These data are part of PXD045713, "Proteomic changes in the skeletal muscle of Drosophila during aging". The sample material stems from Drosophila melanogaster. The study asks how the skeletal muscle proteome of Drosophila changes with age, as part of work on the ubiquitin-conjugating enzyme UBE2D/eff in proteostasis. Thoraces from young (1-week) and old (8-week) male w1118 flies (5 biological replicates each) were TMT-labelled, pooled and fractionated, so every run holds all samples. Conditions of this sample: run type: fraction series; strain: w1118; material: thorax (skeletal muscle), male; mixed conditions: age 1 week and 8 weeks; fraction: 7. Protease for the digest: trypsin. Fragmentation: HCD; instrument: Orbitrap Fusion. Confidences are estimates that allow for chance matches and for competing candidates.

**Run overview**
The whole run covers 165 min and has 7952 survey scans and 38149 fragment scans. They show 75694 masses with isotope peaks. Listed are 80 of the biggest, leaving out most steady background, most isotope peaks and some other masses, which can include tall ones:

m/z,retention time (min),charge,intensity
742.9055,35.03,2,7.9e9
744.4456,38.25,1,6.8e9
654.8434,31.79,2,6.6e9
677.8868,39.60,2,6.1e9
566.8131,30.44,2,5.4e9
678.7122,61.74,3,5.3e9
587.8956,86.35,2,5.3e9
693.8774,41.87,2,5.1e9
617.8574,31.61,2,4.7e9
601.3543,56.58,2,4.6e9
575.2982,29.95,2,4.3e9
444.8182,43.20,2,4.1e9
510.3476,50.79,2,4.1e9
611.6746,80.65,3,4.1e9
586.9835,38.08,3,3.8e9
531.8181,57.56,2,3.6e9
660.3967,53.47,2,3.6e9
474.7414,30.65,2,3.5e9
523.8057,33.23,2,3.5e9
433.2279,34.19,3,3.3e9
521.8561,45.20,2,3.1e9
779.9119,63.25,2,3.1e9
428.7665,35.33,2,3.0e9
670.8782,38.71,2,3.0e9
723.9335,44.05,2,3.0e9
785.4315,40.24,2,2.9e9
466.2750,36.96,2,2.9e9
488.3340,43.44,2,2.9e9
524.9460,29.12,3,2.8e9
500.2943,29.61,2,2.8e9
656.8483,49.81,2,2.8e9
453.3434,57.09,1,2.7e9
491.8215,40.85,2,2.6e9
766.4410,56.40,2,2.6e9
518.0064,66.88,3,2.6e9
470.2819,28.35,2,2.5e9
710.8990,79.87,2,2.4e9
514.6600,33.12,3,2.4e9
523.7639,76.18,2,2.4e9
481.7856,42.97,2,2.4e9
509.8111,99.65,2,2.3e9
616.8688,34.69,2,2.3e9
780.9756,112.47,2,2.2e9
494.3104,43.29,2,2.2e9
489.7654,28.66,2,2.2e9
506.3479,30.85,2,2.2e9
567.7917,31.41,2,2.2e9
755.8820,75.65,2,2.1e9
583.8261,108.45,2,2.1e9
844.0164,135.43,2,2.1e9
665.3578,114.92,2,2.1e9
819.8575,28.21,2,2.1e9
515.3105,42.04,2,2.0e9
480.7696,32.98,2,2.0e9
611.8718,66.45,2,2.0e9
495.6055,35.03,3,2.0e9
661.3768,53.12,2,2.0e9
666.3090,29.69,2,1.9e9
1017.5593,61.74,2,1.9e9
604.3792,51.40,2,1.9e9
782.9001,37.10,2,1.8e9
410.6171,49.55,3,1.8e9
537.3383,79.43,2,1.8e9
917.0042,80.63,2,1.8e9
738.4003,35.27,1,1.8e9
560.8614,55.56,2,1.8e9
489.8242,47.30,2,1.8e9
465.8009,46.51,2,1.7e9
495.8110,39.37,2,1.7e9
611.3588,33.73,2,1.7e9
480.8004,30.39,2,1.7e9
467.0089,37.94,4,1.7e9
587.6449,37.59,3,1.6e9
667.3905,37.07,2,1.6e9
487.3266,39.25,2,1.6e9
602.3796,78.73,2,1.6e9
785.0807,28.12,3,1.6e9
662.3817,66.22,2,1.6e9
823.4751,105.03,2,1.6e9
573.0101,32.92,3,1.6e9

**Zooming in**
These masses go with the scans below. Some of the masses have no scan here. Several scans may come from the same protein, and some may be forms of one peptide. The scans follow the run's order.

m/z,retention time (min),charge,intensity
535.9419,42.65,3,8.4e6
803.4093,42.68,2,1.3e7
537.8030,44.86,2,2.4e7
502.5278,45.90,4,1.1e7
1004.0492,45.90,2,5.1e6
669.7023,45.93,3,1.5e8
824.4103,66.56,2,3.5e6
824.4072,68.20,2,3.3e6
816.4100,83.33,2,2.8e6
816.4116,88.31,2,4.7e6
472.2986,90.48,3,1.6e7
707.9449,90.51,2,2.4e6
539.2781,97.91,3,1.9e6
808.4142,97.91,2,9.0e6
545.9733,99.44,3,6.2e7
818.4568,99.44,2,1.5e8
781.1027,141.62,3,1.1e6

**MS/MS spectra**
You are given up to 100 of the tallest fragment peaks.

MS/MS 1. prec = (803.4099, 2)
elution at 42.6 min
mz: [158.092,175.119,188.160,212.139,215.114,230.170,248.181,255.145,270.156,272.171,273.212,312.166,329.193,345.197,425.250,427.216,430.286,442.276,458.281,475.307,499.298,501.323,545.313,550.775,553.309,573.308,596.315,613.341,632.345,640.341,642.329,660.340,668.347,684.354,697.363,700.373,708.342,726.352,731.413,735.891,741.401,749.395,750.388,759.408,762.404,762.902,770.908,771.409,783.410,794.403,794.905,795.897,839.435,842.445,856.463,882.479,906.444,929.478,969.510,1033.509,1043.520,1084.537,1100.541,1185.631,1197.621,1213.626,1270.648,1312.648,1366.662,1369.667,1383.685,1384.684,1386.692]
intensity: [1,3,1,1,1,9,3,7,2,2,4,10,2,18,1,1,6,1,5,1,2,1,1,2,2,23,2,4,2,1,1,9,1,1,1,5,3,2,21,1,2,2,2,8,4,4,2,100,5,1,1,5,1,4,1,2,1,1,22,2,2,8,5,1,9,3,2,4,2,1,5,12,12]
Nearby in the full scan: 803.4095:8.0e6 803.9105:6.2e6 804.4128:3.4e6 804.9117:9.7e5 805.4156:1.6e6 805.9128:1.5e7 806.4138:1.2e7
Matched peaks:
y1 175.119
y2 272.171
y3 329.193
y4 442.276
y5 499.298
y6 613.341
y7 700.373
y10 1033.509
b1 345.197
b2 458.281
b3 573.308
b4 660.340
b5 759.408
b6 906.444
y1-17 158.092
y2-17 255.145
y3-17 312.166
y4-17 425.250
y6-17 596.315
y8-64 783.410
y9-64 882.479
y10-64 969.510
y11-64 1084.537
y12-64 1197.621
b4-18 642.329
b5-18 741.401
b6-64 842.445
b7-64 929.478
b8-64 1043.520
b9-64 1100.541
b10-64 1213.626
b11-64 1270.648
a2 430.286
a3 545.313
a4 632.345
a5 731.413
precursor-64^2 771.409
precursor-18^2 794.403
whole tag 230.170
precursor-18^2 isotope 794.905
Peptide matches:
#1 [TMT6plex]-DIDSVM[Oxidation]SNGLGPR (prob. 0.99)
Source protein: L-gulonate 3-dehydrogenase (Had1, Q9VXI1)

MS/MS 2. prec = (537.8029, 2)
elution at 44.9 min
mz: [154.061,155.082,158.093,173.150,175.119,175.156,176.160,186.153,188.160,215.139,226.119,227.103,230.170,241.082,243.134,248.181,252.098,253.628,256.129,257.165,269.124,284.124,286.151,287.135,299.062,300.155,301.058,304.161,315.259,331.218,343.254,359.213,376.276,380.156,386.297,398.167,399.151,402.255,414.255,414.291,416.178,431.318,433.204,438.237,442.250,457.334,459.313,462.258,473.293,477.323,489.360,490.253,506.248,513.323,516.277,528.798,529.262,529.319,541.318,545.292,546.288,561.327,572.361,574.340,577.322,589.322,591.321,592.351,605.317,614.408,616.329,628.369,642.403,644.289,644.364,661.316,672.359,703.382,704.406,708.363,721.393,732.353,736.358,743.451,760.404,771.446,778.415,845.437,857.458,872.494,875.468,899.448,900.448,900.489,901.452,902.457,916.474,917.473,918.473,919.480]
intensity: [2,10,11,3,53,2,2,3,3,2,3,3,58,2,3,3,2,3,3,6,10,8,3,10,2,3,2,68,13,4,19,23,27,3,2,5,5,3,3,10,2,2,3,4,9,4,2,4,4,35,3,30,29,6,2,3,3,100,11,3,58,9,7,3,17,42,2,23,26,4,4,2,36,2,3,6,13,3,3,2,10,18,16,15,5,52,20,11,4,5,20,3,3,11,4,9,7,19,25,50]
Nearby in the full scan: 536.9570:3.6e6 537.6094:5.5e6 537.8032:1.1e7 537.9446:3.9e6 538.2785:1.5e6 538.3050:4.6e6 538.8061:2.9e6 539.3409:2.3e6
Matched peaks:
y1 175.119
y2 304.161
y3 433.204
y4 546.288
y5 661.316
y6 732.353
b1 343.254
b2 414.291
b3 529.319
b4 642.403
b5 771.446
b6 900.489
y1-17 158.093
y2-18 286.151
y2-17 287.135
y3-17 416.178
y4-17 529.262
y5-17 644.289
a1 315.259
a2 386.297
a4 614.408
a5 743.451
a6 872.494
precursor-18^2 528.798
internal-ADL 300.155
whole tag 230.170
Peptide matches:
#1 [TMT6plex]-LADLEER (prob. 0.99)
Source protein: Small ribosomal subunit protein uS9m (mRpS9, Q8SXF0)
Probable second peptide in the scan: [TMT6plex]-EM[Oxidation]VMPGEDTK[TMT6plex], 3+, precursor 537.61. Ions: y1 376.276, y2 477.323, b2 506.248, y3 592.351, b3 605.317, y4 721.393, b4 736.358, y5 778.415, y6 875.468

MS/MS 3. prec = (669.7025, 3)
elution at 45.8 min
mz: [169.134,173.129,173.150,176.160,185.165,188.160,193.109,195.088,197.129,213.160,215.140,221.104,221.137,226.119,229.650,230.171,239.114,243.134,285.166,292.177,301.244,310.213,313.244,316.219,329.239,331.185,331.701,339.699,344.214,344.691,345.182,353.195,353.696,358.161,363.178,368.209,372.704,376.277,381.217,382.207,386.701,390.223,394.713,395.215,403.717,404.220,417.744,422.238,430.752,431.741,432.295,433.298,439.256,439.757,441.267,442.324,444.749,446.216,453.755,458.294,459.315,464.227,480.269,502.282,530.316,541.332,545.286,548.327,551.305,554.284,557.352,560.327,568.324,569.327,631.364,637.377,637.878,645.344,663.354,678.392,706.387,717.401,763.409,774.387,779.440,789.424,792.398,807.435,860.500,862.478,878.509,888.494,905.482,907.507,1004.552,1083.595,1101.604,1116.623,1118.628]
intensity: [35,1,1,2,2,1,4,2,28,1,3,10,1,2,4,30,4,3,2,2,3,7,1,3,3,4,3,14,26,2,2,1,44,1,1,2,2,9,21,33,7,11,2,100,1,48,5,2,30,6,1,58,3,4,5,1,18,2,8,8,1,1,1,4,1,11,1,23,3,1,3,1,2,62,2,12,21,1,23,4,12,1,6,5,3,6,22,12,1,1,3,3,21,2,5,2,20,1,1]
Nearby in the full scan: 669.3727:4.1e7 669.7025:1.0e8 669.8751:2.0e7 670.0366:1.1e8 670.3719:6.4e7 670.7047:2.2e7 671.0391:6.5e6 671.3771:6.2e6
Matched peaks:
y1 376.277
y2 433.298
y3 548.327
y4 663.354
y5 792.398
y6 905.482
y7 1004.552
y8 1101.604
y8^2 551.305
y11^3 480.269
b1 344.214
b2 441.267
b3 569.327
b4 706.387
b4^2 353.696
b5 807.435
b5^2 404.220
b6^2 453.755
b7^2 502.282
y3-18 530.316
y4-18 645.344
y5-18 774.387
y8-18 1083.595
b4-18^2 344.691
b4-17^2 345.182
b5-18 789.424
b5-18^2 395.215
b6-18 888.494
b6-18^2 444.749
a1 316.219
a3 541.332
a4 678.392
a5 779.440
internal-VP-28 169.134
internal-VL-28 185.165
internal-VP 197.129
internal-VL 213.160
internal-LE-28 215.140
internal-HT-18 221.104
internal-PQ 226.119
internal-HT 239.114
internal-LE 243.134
internal-PVL 310.213
internal-LED 358.161
internal-PQH 363.178
internal-PVLE 439.256
internal-PQHT 464.227
internal-PVLED 554.284
whole tag 230.171
Peptide matches:
#1 [TMT6plex]-NPQHTVPVLEDDGK[TMT6plex] (prob. 0.99)
Source protein: IP05783p (GstE9-RA, D8FT08)

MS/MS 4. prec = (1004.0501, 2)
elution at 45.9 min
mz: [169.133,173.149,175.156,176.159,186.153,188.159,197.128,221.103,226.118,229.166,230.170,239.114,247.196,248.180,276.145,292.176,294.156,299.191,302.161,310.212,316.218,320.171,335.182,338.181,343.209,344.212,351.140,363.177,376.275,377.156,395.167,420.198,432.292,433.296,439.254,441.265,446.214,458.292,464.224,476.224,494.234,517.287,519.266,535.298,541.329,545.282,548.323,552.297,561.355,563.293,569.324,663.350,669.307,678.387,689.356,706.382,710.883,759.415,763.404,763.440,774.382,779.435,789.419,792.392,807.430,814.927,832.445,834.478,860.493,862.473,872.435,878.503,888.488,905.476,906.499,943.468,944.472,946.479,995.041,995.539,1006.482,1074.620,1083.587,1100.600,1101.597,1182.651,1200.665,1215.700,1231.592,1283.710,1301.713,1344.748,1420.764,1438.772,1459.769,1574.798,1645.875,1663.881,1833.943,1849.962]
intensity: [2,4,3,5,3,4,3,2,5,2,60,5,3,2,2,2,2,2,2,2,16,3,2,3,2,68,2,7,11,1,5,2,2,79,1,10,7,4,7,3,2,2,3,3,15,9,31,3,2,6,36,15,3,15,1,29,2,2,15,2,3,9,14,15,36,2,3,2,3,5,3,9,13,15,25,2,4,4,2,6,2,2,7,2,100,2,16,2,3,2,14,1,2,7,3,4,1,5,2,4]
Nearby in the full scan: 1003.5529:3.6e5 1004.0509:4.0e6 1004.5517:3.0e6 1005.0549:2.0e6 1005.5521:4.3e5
The same neutral mass as scan 3, at another charge and at about the same time. Shared peaks include scan 3's b5, y1, y2, y3, y4, y5, y6 and y8.
Matched peaks:
y1 376.275
y2 433.296
y3 548.323
y4 663.350
y5 792.392
y6 905.476
y8 1101.597
y9 1200.665
y10 1301.713
y11 1438.772
y13 1663.881
y13^2 832.445
b1 344.212
b2 441.265
b3 569.324
b4 706.382
b5 807.430
b6 906.499
b9 1215.700
b10 1344.748
b11 1459.769
b12 1574.798
y5-18 774.382
y8-18 1083.587
y9-18 1182.651
y10-18 1283.710
y11-18 1420.764
y11-18^2 710.883
y13-18 1645.875
b3-17 552.297
b4-17 689.356
b5-18 789.419
b6-18 888.488
a1 316.218
a3 541.329
a4 678.387
a5 779.435
a6 878.503
precursor-18^2 995.041
precursor-17^2 995.539
internal-VP-28 169.133
internal-VP 197.128
internal-HT-18 221.103
internal-PQ 226.118
internal-HT 239.114
internal-PVL 310.212
internal-HTV-18 320.171
internal-HTV 338.181
internal-PQH 363.177
internal-PVLE 439.254
internal-PQHT 464.224
internal-PQHTV 563.293
internal-PVLEDD 669.307
whole tag 230.170
Peptide matches:
#1 [TMT6plex]-NPQHTVPVLEDDGK[TMT6plex] (prob. 0.99)
Source protein: IP05783p (GstE9-RA, D8FT08)

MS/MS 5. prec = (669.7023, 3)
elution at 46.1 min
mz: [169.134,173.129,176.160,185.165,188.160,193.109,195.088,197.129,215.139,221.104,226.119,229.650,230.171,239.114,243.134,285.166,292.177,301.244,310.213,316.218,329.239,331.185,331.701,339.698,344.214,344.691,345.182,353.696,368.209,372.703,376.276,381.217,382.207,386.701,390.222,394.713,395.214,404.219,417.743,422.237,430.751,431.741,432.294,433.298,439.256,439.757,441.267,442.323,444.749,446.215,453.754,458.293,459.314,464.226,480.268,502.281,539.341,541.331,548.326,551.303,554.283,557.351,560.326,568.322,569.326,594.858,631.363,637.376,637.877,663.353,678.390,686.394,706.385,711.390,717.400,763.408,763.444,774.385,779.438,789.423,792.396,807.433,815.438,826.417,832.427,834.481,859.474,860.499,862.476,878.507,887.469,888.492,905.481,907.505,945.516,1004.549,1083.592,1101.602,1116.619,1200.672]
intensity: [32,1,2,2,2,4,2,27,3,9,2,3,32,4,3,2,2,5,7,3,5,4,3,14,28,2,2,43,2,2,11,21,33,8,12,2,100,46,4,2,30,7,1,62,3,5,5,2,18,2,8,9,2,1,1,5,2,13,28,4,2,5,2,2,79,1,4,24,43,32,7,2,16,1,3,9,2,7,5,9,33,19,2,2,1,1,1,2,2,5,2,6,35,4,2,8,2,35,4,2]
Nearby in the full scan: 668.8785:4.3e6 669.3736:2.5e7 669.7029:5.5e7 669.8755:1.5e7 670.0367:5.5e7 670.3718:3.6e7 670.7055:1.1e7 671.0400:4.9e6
The same neutral mass as scan 4, at another charge and at about the same time. Recurring here: scan 4's y1, y2, y3, y4, y5, y6, y8 and y9.
Matched peaks:
y1 376.276
y2 433.298
y3 548.326
y4 663.353
y5 792.396
y6 905.481
y7 1004.549
y8 1101.602
y8^2 551.303
y9 1200.672
y11^3 480.268
b1 344.214
b2 441.267
b3 569.326
b4 706.385
b4^2 353.696
b5 807.433
b5^2 404.219
b6^2 453.754
b7^2 502.281
y5-18 774.385
y6-18 887.469
y8-18 1083.592
b4-18^2 344.691
b4-17^2 345.182
b5-18 789.423
b5-18^2 395.214
b6-18 888.492
b6-18^2 444.749
a1 316.218
a3 541.331
a4 678.390
a5 779.438
internal-VP-28 169.134
internal-VP 197.129
internal-LE-28 215.139
internal-HT-18 221.104
internal-PQ 226.119
internal-HT 239.114
internal-LE 243.134
internal-PVL 310.213
internal-PVLE 439.256
internal-PQHT 464.226
internal-PVLED 554.283
whole tag 230.171
Peptide matches:
#1 [TMT6plex]-NPQHTVPVLEDDGK[TMT6plex] (prob. 0.99)
Source protein: IP05783p (GstE9-RA, D8FT08)

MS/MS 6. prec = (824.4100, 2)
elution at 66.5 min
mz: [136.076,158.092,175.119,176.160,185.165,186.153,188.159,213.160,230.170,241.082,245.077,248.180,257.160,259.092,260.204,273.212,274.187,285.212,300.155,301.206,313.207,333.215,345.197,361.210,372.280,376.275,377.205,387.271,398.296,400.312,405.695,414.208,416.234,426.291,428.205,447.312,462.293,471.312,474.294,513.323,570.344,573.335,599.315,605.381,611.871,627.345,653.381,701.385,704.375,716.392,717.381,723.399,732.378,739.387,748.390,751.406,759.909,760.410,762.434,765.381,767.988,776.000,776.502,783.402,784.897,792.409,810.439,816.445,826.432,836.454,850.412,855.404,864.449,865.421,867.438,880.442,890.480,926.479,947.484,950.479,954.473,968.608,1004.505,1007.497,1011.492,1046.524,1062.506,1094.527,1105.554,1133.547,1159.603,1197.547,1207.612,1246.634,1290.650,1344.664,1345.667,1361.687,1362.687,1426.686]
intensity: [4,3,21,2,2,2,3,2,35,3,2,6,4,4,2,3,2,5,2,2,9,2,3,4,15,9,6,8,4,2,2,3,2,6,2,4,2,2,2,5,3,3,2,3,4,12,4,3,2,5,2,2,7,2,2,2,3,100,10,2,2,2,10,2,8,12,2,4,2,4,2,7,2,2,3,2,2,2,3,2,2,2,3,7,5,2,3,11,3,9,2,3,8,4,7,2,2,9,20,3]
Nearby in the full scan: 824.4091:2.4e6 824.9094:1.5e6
Matched peaks:
y1 175.119
y2 274.187
y3 387.271
y5 573.335
y6 704.375
y7 867.438
b1 377.205
y1-17 158.092
y2-17 257.160
y7-17 850.412
y8-64 950.479
y9-64 1007.497
y10-64 1094.527
y11-64 1207.612
b2-64 426.291
b3-64 513.323
b4-64 570.344
b5-64 717.381
b6-64 880.442
b9-64 1197.547
a2 462.293
precursor-64^2 792.409
immonium Y 136.076
whole tag 230.170
Peptide matches:
#1 [TMT6plex]-M[Oxidation]ISGM[Oxidation]YMGELVR (prob. 0.80)
#2 [TMT6plex]-MISGM[Oxidation]YM[Oxidation]GELVR (prob. 0.05)
The doubt is over which residue is modified.
Source protein: Phosphotransferase (Hex-A, Q9W330)

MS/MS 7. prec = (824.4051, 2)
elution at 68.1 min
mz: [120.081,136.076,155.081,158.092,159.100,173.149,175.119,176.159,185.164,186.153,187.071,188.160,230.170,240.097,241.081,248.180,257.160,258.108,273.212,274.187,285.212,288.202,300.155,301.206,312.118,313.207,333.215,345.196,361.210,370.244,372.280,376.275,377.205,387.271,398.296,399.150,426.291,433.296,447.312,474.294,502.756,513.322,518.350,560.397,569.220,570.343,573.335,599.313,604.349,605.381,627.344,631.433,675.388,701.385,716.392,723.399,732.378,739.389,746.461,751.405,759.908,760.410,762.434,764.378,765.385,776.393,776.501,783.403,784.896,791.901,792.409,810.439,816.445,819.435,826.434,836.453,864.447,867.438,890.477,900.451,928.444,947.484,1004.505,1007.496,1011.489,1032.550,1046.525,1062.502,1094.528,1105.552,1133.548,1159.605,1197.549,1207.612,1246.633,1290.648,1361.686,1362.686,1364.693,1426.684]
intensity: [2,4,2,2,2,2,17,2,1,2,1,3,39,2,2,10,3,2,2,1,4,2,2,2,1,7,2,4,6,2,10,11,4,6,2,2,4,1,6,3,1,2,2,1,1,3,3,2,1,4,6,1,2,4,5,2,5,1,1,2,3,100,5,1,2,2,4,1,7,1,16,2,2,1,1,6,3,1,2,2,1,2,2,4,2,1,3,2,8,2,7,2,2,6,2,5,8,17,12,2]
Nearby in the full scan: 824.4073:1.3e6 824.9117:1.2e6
Matched peaks:
y1 175.119
y2 274.187
y3 387.271
y5 573.335
b1 361.210
b2 474.294
b5 765.385
b6 928.444
y1-17 158.092
y2-17 257.160
y3-17 370.244
y7-64 819.435
b5-64 701.385
b6-64 864.447
b7-64 1011.489
b9-64 1197.549
a1 333.215
a6 900.451
precursor-64^2 792.409
immonium Y 136.076
whole tag 230.170
Peptide matches:
#1 [TMT6plex]-MISGM[Oxidation]YM[Oxidation]GELVR (prob. 0.80)
#2 [TMT6plex]-M[Oxidation]ISGMYM[Oxidation]GELVR (prob. 0.05)
The doubt is over which residue is modified.
Source protein: Phosphotransferase (Hex-A, Q9W330)

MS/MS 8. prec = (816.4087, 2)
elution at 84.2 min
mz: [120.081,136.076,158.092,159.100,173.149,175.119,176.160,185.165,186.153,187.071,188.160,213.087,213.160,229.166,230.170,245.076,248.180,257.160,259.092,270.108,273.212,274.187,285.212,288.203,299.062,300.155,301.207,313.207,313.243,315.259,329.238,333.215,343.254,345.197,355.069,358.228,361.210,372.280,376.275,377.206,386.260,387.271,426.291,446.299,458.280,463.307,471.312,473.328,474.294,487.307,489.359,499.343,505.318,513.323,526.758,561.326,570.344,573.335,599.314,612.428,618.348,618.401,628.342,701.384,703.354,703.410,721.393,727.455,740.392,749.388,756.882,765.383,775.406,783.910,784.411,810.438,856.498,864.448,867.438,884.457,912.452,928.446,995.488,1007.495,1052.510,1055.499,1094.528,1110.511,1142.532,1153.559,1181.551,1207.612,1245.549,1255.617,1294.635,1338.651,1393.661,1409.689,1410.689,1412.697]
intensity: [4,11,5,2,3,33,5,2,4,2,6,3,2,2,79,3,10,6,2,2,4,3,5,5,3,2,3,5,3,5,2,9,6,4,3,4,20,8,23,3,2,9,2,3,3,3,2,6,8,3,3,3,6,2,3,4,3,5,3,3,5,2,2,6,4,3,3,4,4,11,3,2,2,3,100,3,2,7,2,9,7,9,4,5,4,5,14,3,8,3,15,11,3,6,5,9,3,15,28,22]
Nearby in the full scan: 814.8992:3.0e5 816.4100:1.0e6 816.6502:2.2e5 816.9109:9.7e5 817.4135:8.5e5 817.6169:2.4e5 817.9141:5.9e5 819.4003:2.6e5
Matched peaks:
y1 175.119
y2 274.187
y3 387.271
y5 573.335
y7 867.438
b1 361.210
b2 474.294
b3 561.326
b4 618.348
b5 765.383
b6 928.446
b9 1245.549
y1-17 158.092
y2-17 257.160
y9-64 1007.495
y10-64 1094.528
y11-64 1207.612
b5-64 701.384
b6-64 864.448
b7-64 995.488
b8-64 1052.510
b9-64 1181.551
b10-64 1294.635
a1 333.215
a2 446.299
precursor-64^2 784.411
immonium Y 136.076
whole tag 230.170
Peptide matches:
#1 [TMT6plex]-MISGM[Oxidation]YMGELVR (prob. 0.65)
#2 [TMT6plex]-M[Oxidation]ISGMYMGELVR (prob. 0.25)
#3 [TMT6plex]-MISGMYM[Oxidation]GELVR (prob. 0.05)
The doubt is over which residue is modified.
Source protein: Phosphotransferase (Hex-A, Q9W330)

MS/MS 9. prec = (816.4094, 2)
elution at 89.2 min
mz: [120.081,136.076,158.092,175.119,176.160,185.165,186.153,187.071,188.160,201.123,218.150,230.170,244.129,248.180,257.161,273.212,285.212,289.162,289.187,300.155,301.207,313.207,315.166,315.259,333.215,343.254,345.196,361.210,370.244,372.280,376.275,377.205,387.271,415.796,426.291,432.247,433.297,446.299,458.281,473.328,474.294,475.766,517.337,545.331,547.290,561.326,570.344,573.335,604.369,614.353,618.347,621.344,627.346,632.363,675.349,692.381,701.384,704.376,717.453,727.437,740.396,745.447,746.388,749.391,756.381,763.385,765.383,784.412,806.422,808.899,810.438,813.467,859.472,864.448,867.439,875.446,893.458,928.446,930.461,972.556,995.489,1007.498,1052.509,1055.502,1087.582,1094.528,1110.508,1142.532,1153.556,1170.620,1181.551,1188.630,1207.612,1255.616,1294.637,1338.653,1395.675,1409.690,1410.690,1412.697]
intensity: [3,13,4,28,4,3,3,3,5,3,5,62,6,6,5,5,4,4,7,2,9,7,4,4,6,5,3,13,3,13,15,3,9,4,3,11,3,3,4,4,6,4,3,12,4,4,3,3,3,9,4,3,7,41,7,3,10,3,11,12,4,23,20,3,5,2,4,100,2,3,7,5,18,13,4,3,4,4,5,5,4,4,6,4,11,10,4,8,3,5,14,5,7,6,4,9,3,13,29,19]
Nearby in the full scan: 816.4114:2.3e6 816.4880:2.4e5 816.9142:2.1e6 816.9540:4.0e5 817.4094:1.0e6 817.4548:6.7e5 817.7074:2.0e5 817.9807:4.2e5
Matched peaks:
y1 175.119
y3 387.271
y5 573.335
y6 704.376
y7 867.439
b1 361.210
b2 474.294
b3 561.326
b4 618.347
b5 765.383
b6 928.446
y1-17 158.092
y2-17 257.161
y3-17 370.244
y9-64 1007.498
y10-64 1094.528
y11-64 1207.612
b5-64 701.384
b6-64 864.448
b7-64 995.489
b8-64 1052.509
b9-64 1181.551
b10-64 1294.637
a1 333.215
a2 446.299
precursor-64^2 784.412
immonium Y 136.076
whole tag 230.170
Peptide matches:
#1 [TMT6plex]-MISGM[Oxidation]YMGELVR (prob. 0.60)
#2 [TMT6plex]-M[Oxidation]ISGMYMGELVR (prob. 0.30)
The doubt is over which residue is modified.
Source protein: Phosphotransferase (Hex-A, Q9W330)

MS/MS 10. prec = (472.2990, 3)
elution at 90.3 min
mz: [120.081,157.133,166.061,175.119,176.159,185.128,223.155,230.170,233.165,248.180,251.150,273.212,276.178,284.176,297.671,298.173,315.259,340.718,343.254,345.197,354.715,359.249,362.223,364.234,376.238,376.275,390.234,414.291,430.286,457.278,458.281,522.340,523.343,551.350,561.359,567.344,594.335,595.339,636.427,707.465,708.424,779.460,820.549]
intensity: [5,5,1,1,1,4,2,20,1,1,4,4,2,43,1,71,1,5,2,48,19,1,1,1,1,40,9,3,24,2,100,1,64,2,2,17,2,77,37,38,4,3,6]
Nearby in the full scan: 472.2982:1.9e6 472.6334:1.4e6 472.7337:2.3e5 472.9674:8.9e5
Matched peaks:
y1 376.275
y2 523.343
y3 636.427
y4 707.465
y5 820.549
b1 345.197
b2 458.281
b3 595.339
b3^2 298.173
b4 708.424
b4^2 354.715
b5 779.460
b5^2 390.234
y1-17 359.249
a2 430.286
a3 567.344
internal-LA-28 157.133
internal-LA 185.128
internal-IH-28 223.155
internal-IH 251.150
internal-IHL 364.234
immonium F 120.081
whole tag 230.170
Peptide matches:
#1 [TMT6plex]-DIHLALFK[TMT6plex] (prob. 0.99)
Source protein: GH10454p (Dmel\CG10562, Q961Q8)

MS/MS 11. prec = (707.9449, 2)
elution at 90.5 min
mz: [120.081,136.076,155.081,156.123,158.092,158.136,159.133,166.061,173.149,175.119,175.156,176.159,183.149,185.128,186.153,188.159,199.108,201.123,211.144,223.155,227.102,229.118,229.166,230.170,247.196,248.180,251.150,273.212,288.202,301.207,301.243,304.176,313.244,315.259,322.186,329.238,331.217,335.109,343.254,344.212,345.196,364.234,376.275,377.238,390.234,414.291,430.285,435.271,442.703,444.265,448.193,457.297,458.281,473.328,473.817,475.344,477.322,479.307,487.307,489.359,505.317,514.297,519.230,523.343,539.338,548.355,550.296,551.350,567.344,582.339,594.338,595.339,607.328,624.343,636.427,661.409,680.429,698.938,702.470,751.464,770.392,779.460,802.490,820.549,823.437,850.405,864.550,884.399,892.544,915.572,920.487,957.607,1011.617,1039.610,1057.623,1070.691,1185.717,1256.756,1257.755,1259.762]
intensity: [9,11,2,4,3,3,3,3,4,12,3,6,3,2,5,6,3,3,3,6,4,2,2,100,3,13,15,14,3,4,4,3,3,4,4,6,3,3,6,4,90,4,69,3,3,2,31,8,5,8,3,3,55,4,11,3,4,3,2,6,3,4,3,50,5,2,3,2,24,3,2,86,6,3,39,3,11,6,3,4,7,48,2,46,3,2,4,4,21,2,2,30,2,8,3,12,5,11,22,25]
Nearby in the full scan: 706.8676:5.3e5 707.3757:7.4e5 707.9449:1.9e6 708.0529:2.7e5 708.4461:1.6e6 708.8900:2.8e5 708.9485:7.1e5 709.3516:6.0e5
Same neutral mass as scan 10, in a different charge state and at about the same time. Shared peaks include scan 10's b2, b3, b5, b5^2, y1, y2, y3 and y5.
Matched peaks:
y1 376.275
y2 523.343
y3 636.427
y5 820.549
y6 957.607
y6^2 479.307
y7 1070.691
b1 345.196
b2 458.281
b3 595.339
b5 779.460
b5^2 390.234
b6 892.544
b7 1039.610
a2 430.285
a3 567.344
a5 751.464
a6 864.550
a7 1011.617
precursor-18^2 698.938
internal-LA 185.128
internal-IH-28 223.155
internal-IH 251.150
internal-HLA 322.186
internal-IHL 364.234
internal-IHLA 435.271
immonium F 120.081
whole tag 230.170
Peptide matches:
#1 [TMT6plex]-DIHLALFK[TMT6plex] (prob. 0.95)
Source protein: GH10454p (Dmel\CG10562, Q961Q8)

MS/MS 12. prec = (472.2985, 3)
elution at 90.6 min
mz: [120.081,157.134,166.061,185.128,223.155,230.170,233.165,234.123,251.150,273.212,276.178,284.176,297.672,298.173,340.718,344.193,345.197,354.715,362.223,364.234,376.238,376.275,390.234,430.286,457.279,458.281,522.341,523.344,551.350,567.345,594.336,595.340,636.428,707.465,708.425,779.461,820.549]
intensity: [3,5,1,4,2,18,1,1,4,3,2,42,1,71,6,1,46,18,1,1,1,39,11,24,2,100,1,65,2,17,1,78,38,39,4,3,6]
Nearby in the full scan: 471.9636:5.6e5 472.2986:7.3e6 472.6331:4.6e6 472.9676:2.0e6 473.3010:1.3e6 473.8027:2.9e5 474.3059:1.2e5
The same precursor as scan 10 and at about the same time. Recurring here: that scan's b4^2, b5, b5^2, y1, y2, y3, y4 and y5.
Matched peaks:
y1 376.275
y2 523.344
y3 636.428
y4 707.465
y5 820.549
b1 345.197
b2 458.281
b3 595.340
b3^2 298.173
b4 708.425
b4^2 354.715
b5 779.461
b5^2 390.234
a2 430.286
a3 567.345
internal-LA-28 157.134
internal-LA 185.128
internal-IH-28 223.155
internal-IH 251.150
internal-IHL 364.234
immonium F 120.081
whole tag 230.170
Peptide matches:
#1 [TMT6plex]-DIHLALFK[TMT6plex] (prob. 0.99)
Source protein: GH10454p (Dmel\CG10562, Q961Q8)

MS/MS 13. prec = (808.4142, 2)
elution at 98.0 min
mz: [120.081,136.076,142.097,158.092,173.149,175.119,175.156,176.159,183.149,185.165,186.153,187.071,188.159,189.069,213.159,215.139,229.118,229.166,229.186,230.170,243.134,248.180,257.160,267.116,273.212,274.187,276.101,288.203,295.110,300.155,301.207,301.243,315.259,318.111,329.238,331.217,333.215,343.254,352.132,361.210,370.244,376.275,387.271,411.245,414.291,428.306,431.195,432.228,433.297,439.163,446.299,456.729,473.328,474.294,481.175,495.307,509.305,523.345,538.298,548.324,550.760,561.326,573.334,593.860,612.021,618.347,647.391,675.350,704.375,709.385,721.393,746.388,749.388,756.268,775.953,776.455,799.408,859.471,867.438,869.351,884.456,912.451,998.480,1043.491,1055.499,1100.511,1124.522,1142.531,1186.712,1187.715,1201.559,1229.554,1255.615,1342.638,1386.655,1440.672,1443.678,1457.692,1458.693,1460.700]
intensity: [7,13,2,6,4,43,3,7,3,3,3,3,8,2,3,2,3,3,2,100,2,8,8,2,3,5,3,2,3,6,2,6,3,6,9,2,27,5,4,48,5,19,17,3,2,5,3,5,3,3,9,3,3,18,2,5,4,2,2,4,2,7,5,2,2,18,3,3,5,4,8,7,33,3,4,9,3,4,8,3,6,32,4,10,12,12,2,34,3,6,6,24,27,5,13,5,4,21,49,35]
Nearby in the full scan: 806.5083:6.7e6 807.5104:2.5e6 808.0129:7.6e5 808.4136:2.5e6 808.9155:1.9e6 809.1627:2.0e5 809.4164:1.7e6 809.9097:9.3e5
Matched peaks:
y1 175.119
y2 274.187
y3 387.271
y5 573.334
y6 704.375
y7 867.438
y8 998.480
y9 1055.499
y10 1142.531
y11 1255.615
b1 361.210
b2 474.294
b3 561.326
b4 618.347
b5 749.388
b6 912.451
b7 1043.491
b8 1100.511
b9 1229.554
b10 1342.638
y1-17 158.092
y2-17 257.160
y3-17 370.244
y10-18 1124.522
a1 333.215
a2 446.299
a5 721.393
a6 884.456
a9 1201.559
precursor-18^2 799.408
internal-LV-28 185.165
internal-GE 187.071
internal-GM 189.069
internal-LV 213.159
internal-EL-28 215.139
internal-EL 243.134
internal-MY-28 267.116
internal-SGM 276.101
internal-MY 295.110
internal-GEL 300.155
internal-MGE 318.111
internal-GMY 352.132
internal-MGEL 431.195
internal-SGMY 439.163
internal-YMGE 481.175
immonium Y 136.076
whole tag 230.170
Peptide matches:
#1 [TMT6plex]-MISGMYMGELVR (prob. 0.99)
Source protein: Phosphotransferase (Hex-A, Q9W330)

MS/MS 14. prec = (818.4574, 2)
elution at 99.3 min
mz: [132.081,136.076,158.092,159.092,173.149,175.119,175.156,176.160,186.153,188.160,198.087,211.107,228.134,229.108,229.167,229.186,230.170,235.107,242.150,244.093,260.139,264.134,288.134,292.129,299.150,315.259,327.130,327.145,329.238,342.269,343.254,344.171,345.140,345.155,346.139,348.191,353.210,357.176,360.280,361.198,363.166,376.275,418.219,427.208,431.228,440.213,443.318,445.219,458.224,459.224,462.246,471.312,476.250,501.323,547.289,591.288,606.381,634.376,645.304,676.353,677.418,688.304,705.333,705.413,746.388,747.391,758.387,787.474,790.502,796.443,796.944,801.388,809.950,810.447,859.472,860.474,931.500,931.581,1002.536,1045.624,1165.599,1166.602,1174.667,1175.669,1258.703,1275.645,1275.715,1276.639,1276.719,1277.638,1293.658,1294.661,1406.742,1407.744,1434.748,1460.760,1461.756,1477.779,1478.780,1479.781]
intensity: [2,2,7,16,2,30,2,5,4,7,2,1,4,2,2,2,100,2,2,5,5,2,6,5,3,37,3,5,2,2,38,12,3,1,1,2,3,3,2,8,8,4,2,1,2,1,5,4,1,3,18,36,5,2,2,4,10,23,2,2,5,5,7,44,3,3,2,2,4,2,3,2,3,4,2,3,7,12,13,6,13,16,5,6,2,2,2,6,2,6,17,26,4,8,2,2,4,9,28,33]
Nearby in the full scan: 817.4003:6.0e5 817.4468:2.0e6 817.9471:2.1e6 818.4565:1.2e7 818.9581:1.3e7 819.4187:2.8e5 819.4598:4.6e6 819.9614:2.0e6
Matched peaks:
y1 175.119
y2 361.198
y3 462.246
y4 591.288
y5 705.333
y7 931.500
y8 1002.536
y9 1165.599
y10 1293.658
b1 343.254
b2 471.312
b3 634.376
b4 705.413
b6 931.581
b7 1045.624
b8 1174.667
b9 1275.715
y1-17 158.092
y2-17 344.171
y3-17 445.219
y5-17 688.304
y6-17 801.388
y10-18 1275.645
y10-17 1276.639
a1 315.259
a2 443.318
a3 606.381
a4 677.418
precursor-17^2 809.950
internal-LN 228.134
internal-YA 235.107
internal-NE 244.093
internal-TW-28 260.139
internal-QY-28 264.134
internal-TW 288.134
internal-QY 292.129
internal-NET-18 327.130
internal-NET 345.140
internal-YAI 348.191
internal-LNE 357.176
internal-QYA 363.166
internal-LNET 458.224
internal-QYAI 476.250
immonium Y 136.076
immonium W 159.092
whole tag 230.170
precursor-17^2 isotope 810.447
y9 isotope 1166.602
b8 isotope 1175.669
b9 isotope 1276.719
y10-17 isotope 1277.638
y10 isotope 1294.661
Peptide matches:
#1 [TMT6plex]-IQYAILNETWR (prob. 0.99)
Source protein: L-gulonate 3-dehydrogenase (Had1, Q9VXI1)

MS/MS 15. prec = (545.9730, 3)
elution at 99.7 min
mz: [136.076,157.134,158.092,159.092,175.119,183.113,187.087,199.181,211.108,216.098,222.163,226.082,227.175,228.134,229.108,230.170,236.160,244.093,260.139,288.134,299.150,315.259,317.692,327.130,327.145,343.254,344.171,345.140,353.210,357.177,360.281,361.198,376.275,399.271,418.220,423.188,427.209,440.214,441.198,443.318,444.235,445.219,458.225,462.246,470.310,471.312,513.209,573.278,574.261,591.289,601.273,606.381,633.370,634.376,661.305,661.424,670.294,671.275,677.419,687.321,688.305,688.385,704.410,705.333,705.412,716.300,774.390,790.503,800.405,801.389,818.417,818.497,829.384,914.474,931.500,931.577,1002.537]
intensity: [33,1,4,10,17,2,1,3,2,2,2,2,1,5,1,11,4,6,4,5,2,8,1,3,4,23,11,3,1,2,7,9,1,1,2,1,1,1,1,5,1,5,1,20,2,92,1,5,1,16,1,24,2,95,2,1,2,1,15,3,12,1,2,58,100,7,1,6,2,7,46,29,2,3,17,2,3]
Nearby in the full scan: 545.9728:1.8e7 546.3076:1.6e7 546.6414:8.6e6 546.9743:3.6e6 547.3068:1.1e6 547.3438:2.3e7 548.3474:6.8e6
The same neutral mass as scan 14, at another charge and at about the same time. Recurring here: scan 14's b6, y1, y2, y3, y4, y5, y7 and y8.
Matched peaks:
y1 175.119
y2 361.198
y3 462.246
y4 591.289
y5 705.333
y6 818.417
y7 931.500
y8 1002.537
b1 343.254
b2 471.312
b3 634.376
b4 705.412
b5 818.497
b6 931.577
y1-17 158.092
y2-17 344.171
y3-18 444.235
y3-17 445.219
y4-18 573.278
y4-17 574.261
y5-18 687.321
y5-17 688.305
y6-18 800.405
y6-17 801.389
y7-17 914.474
b4-17 688.385
a1 315.259
a2 443.318
a3 606.381
a4 677.419
a5 790.503
internal-IL-28 199.181
internal-NE-28 216.098
internal-NE-18 226.082
internal-IL 227.175
internal-LN 228.134
internal-NE 244.093
internal-TW-28 260.139
internal-TW 288.134
internal-NET-18 327.130
internal-NET 345.140
internal-LNE 357.177
internal-LNET 458.225
immonium Y 136.076
immonium W 159.092
whole tag 230.170
Peptide matches:
#1 [TMT6plex]-IQYAILNETWR (prob. 0.99)
Source protein: L-gulonate 3-dehydrogenase (Had1, Q9VXI1)

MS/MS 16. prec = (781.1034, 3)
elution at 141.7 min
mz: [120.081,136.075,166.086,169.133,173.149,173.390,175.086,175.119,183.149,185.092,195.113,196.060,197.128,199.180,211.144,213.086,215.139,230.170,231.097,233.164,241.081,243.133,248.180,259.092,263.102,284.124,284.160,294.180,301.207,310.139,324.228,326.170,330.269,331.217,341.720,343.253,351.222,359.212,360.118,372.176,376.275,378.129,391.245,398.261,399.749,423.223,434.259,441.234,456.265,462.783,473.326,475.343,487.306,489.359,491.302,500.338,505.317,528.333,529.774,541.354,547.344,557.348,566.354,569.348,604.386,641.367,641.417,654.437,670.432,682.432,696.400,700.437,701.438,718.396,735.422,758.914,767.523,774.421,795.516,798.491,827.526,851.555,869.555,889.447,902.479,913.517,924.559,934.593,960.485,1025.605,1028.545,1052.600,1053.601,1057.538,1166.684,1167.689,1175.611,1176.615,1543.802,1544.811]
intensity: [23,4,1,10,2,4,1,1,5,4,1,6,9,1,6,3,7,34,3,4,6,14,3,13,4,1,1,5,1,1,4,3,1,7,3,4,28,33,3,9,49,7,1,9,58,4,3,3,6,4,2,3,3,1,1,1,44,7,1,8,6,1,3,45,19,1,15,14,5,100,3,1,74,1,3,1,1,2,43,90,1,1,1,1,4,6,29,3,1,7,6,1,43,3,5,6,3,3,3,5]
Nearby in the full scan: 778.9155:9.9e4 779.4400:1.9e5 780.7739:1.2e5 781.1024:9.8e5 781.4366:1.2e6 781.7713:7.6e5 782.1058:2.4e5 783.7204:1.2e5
Matched peaks:
y1 376.275
y2 505.317
y3 604.386
y4 701.438
y4^2 351.222
y5 798.491
y5^2 399.749
y6 913.517
y7 1028.545
y8 1175.611
b1 359.212
b2 456.265
b3 569.348
b4 682.432
b5 795.516
b6 924.559
b7 1053.601
b8 1166.684
b11 1543.802
y2-18 487.306
y3-17^2 294.180
a1 331.217
a3 541.354
a4 654.437
a5 767.523
a7 1025.605
internal-PV-28 169.133
internal-PL-28 183.149
internal-DP-28 185.092
internal-PP 195.113
internal-PV 197.128
internal-PL 211.144
internal-DP 213.086
internal-IE-28 215.139
internal-EE-28 231.097
internal-EE-18 241.081
internal-IE 243.133
internal-EE 259.092
internal-FD 263.102
internal-DPP 310.139
internal-PLI 324.228
internal-PVE 326.170
internal-IEE 372.176
internal-FDD 378.129
internal-PPVE 423.223
internal-PLIIE 566.354
immonium F 120.081
whole tag 230.170
b8 isotope 1167.689
y8 isotope 1176.615
Peptide matches:
#1 [TMT6plex]-EPLIIEEIFDDPPVEK[TMT6plex] (prob. 0.99)
Source protein: Polynucleotide 5'-hydroxyl-kinase NOL9 (CG8414, A1ZA92)

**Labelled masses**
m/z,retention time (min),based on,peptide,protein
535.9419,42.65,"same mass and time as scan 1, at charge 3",[TMT6plex]-DIDSVM[Oxidation]SNGLGPR,Had1
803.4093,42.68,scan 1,[TMT6plex]-DIDSVM[Oxidation]SNGLGPR,Had1
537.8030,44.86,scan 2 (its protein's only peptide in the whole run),[TMT6plex]-LADLEER,mRpS9 (rests on one peptide)
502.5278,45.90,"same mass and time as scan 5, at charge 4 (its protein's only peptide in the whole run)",[TMT6plex]-NPQHTVPVLEDDGK[TMT6plex],GstE9-RA (rests on one peptide)
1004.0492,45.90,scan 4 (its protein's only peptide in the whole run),[TMT6plex]-NPQHTVPVLEDDGK[TMT6plex],GstE9-RA (rests on one peptide)
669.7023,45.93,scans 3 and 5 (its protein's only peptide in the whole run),[TMT6plex]-NPQHTVPVLEDDGK[TMT6plex],GstE9-RA (rests on one peptide)
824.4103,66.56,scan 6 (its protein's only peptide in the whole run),[TMT6plex]-M[Oxidation]ISGM[Oxidation]YMGELVR (site uncertain),Hex-A (rests on one peptide)
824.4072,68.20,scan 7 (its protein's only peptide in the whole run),[TMT6plex]-MISGM[Oxidation]YM[Oxidation]GELVR (site uncertain),Hex-A (rests on one peptide)
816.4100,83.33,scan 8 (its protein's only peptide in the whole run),[TMT6plex]-MISGM[Oxidation]YMGELVR (site uncertain),Hex-A (rests on one peptide)
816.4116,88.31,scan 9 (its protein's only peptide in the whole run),[TMT6plex]-MISGM[Oxidation]YMGELVR (site uncertain),Hex-A (rests on one peptide)
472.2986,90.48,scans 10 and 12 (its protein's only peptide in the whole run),[TMT6plex]-DIHLALFK[TMT6plex],GH10454p (Q961Q8) (rests on one peptide)
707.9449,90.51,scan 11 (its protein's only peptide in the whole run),[TMT6plex]-DIHLALFK[TMT6plex],GH10454p (Q961Q8) (rests on one peptide)
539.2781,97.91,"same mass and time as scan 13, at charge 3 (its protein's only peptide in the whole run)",[TMT6plex]-MISGMYMGELVR,Hex-A (rests on one peptide)
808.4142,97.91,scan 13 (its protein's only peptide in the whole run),[TMT6plex]-MISGMYMGELVR,Hex-A (rests on one peptide)
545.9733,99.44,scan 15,[TMT6plex]-IQYAILNETWR,Had1
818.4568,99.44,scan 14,[TMT6plex]-IQYAILNETWR,Had1
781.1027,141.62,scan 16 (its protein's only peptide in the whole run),[TMT6plex]-EPLIIEEIFDDPPVEK[TMT6plex],CG8414 (rests on one peptide)

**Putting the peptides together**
- Scans 1, 14 and 15: 2 peptides of L-gulonate 3-dehydrogenase (Had1, Q9VXI1). These scans cover residues 197-207 and 218-230 of its 315 residues.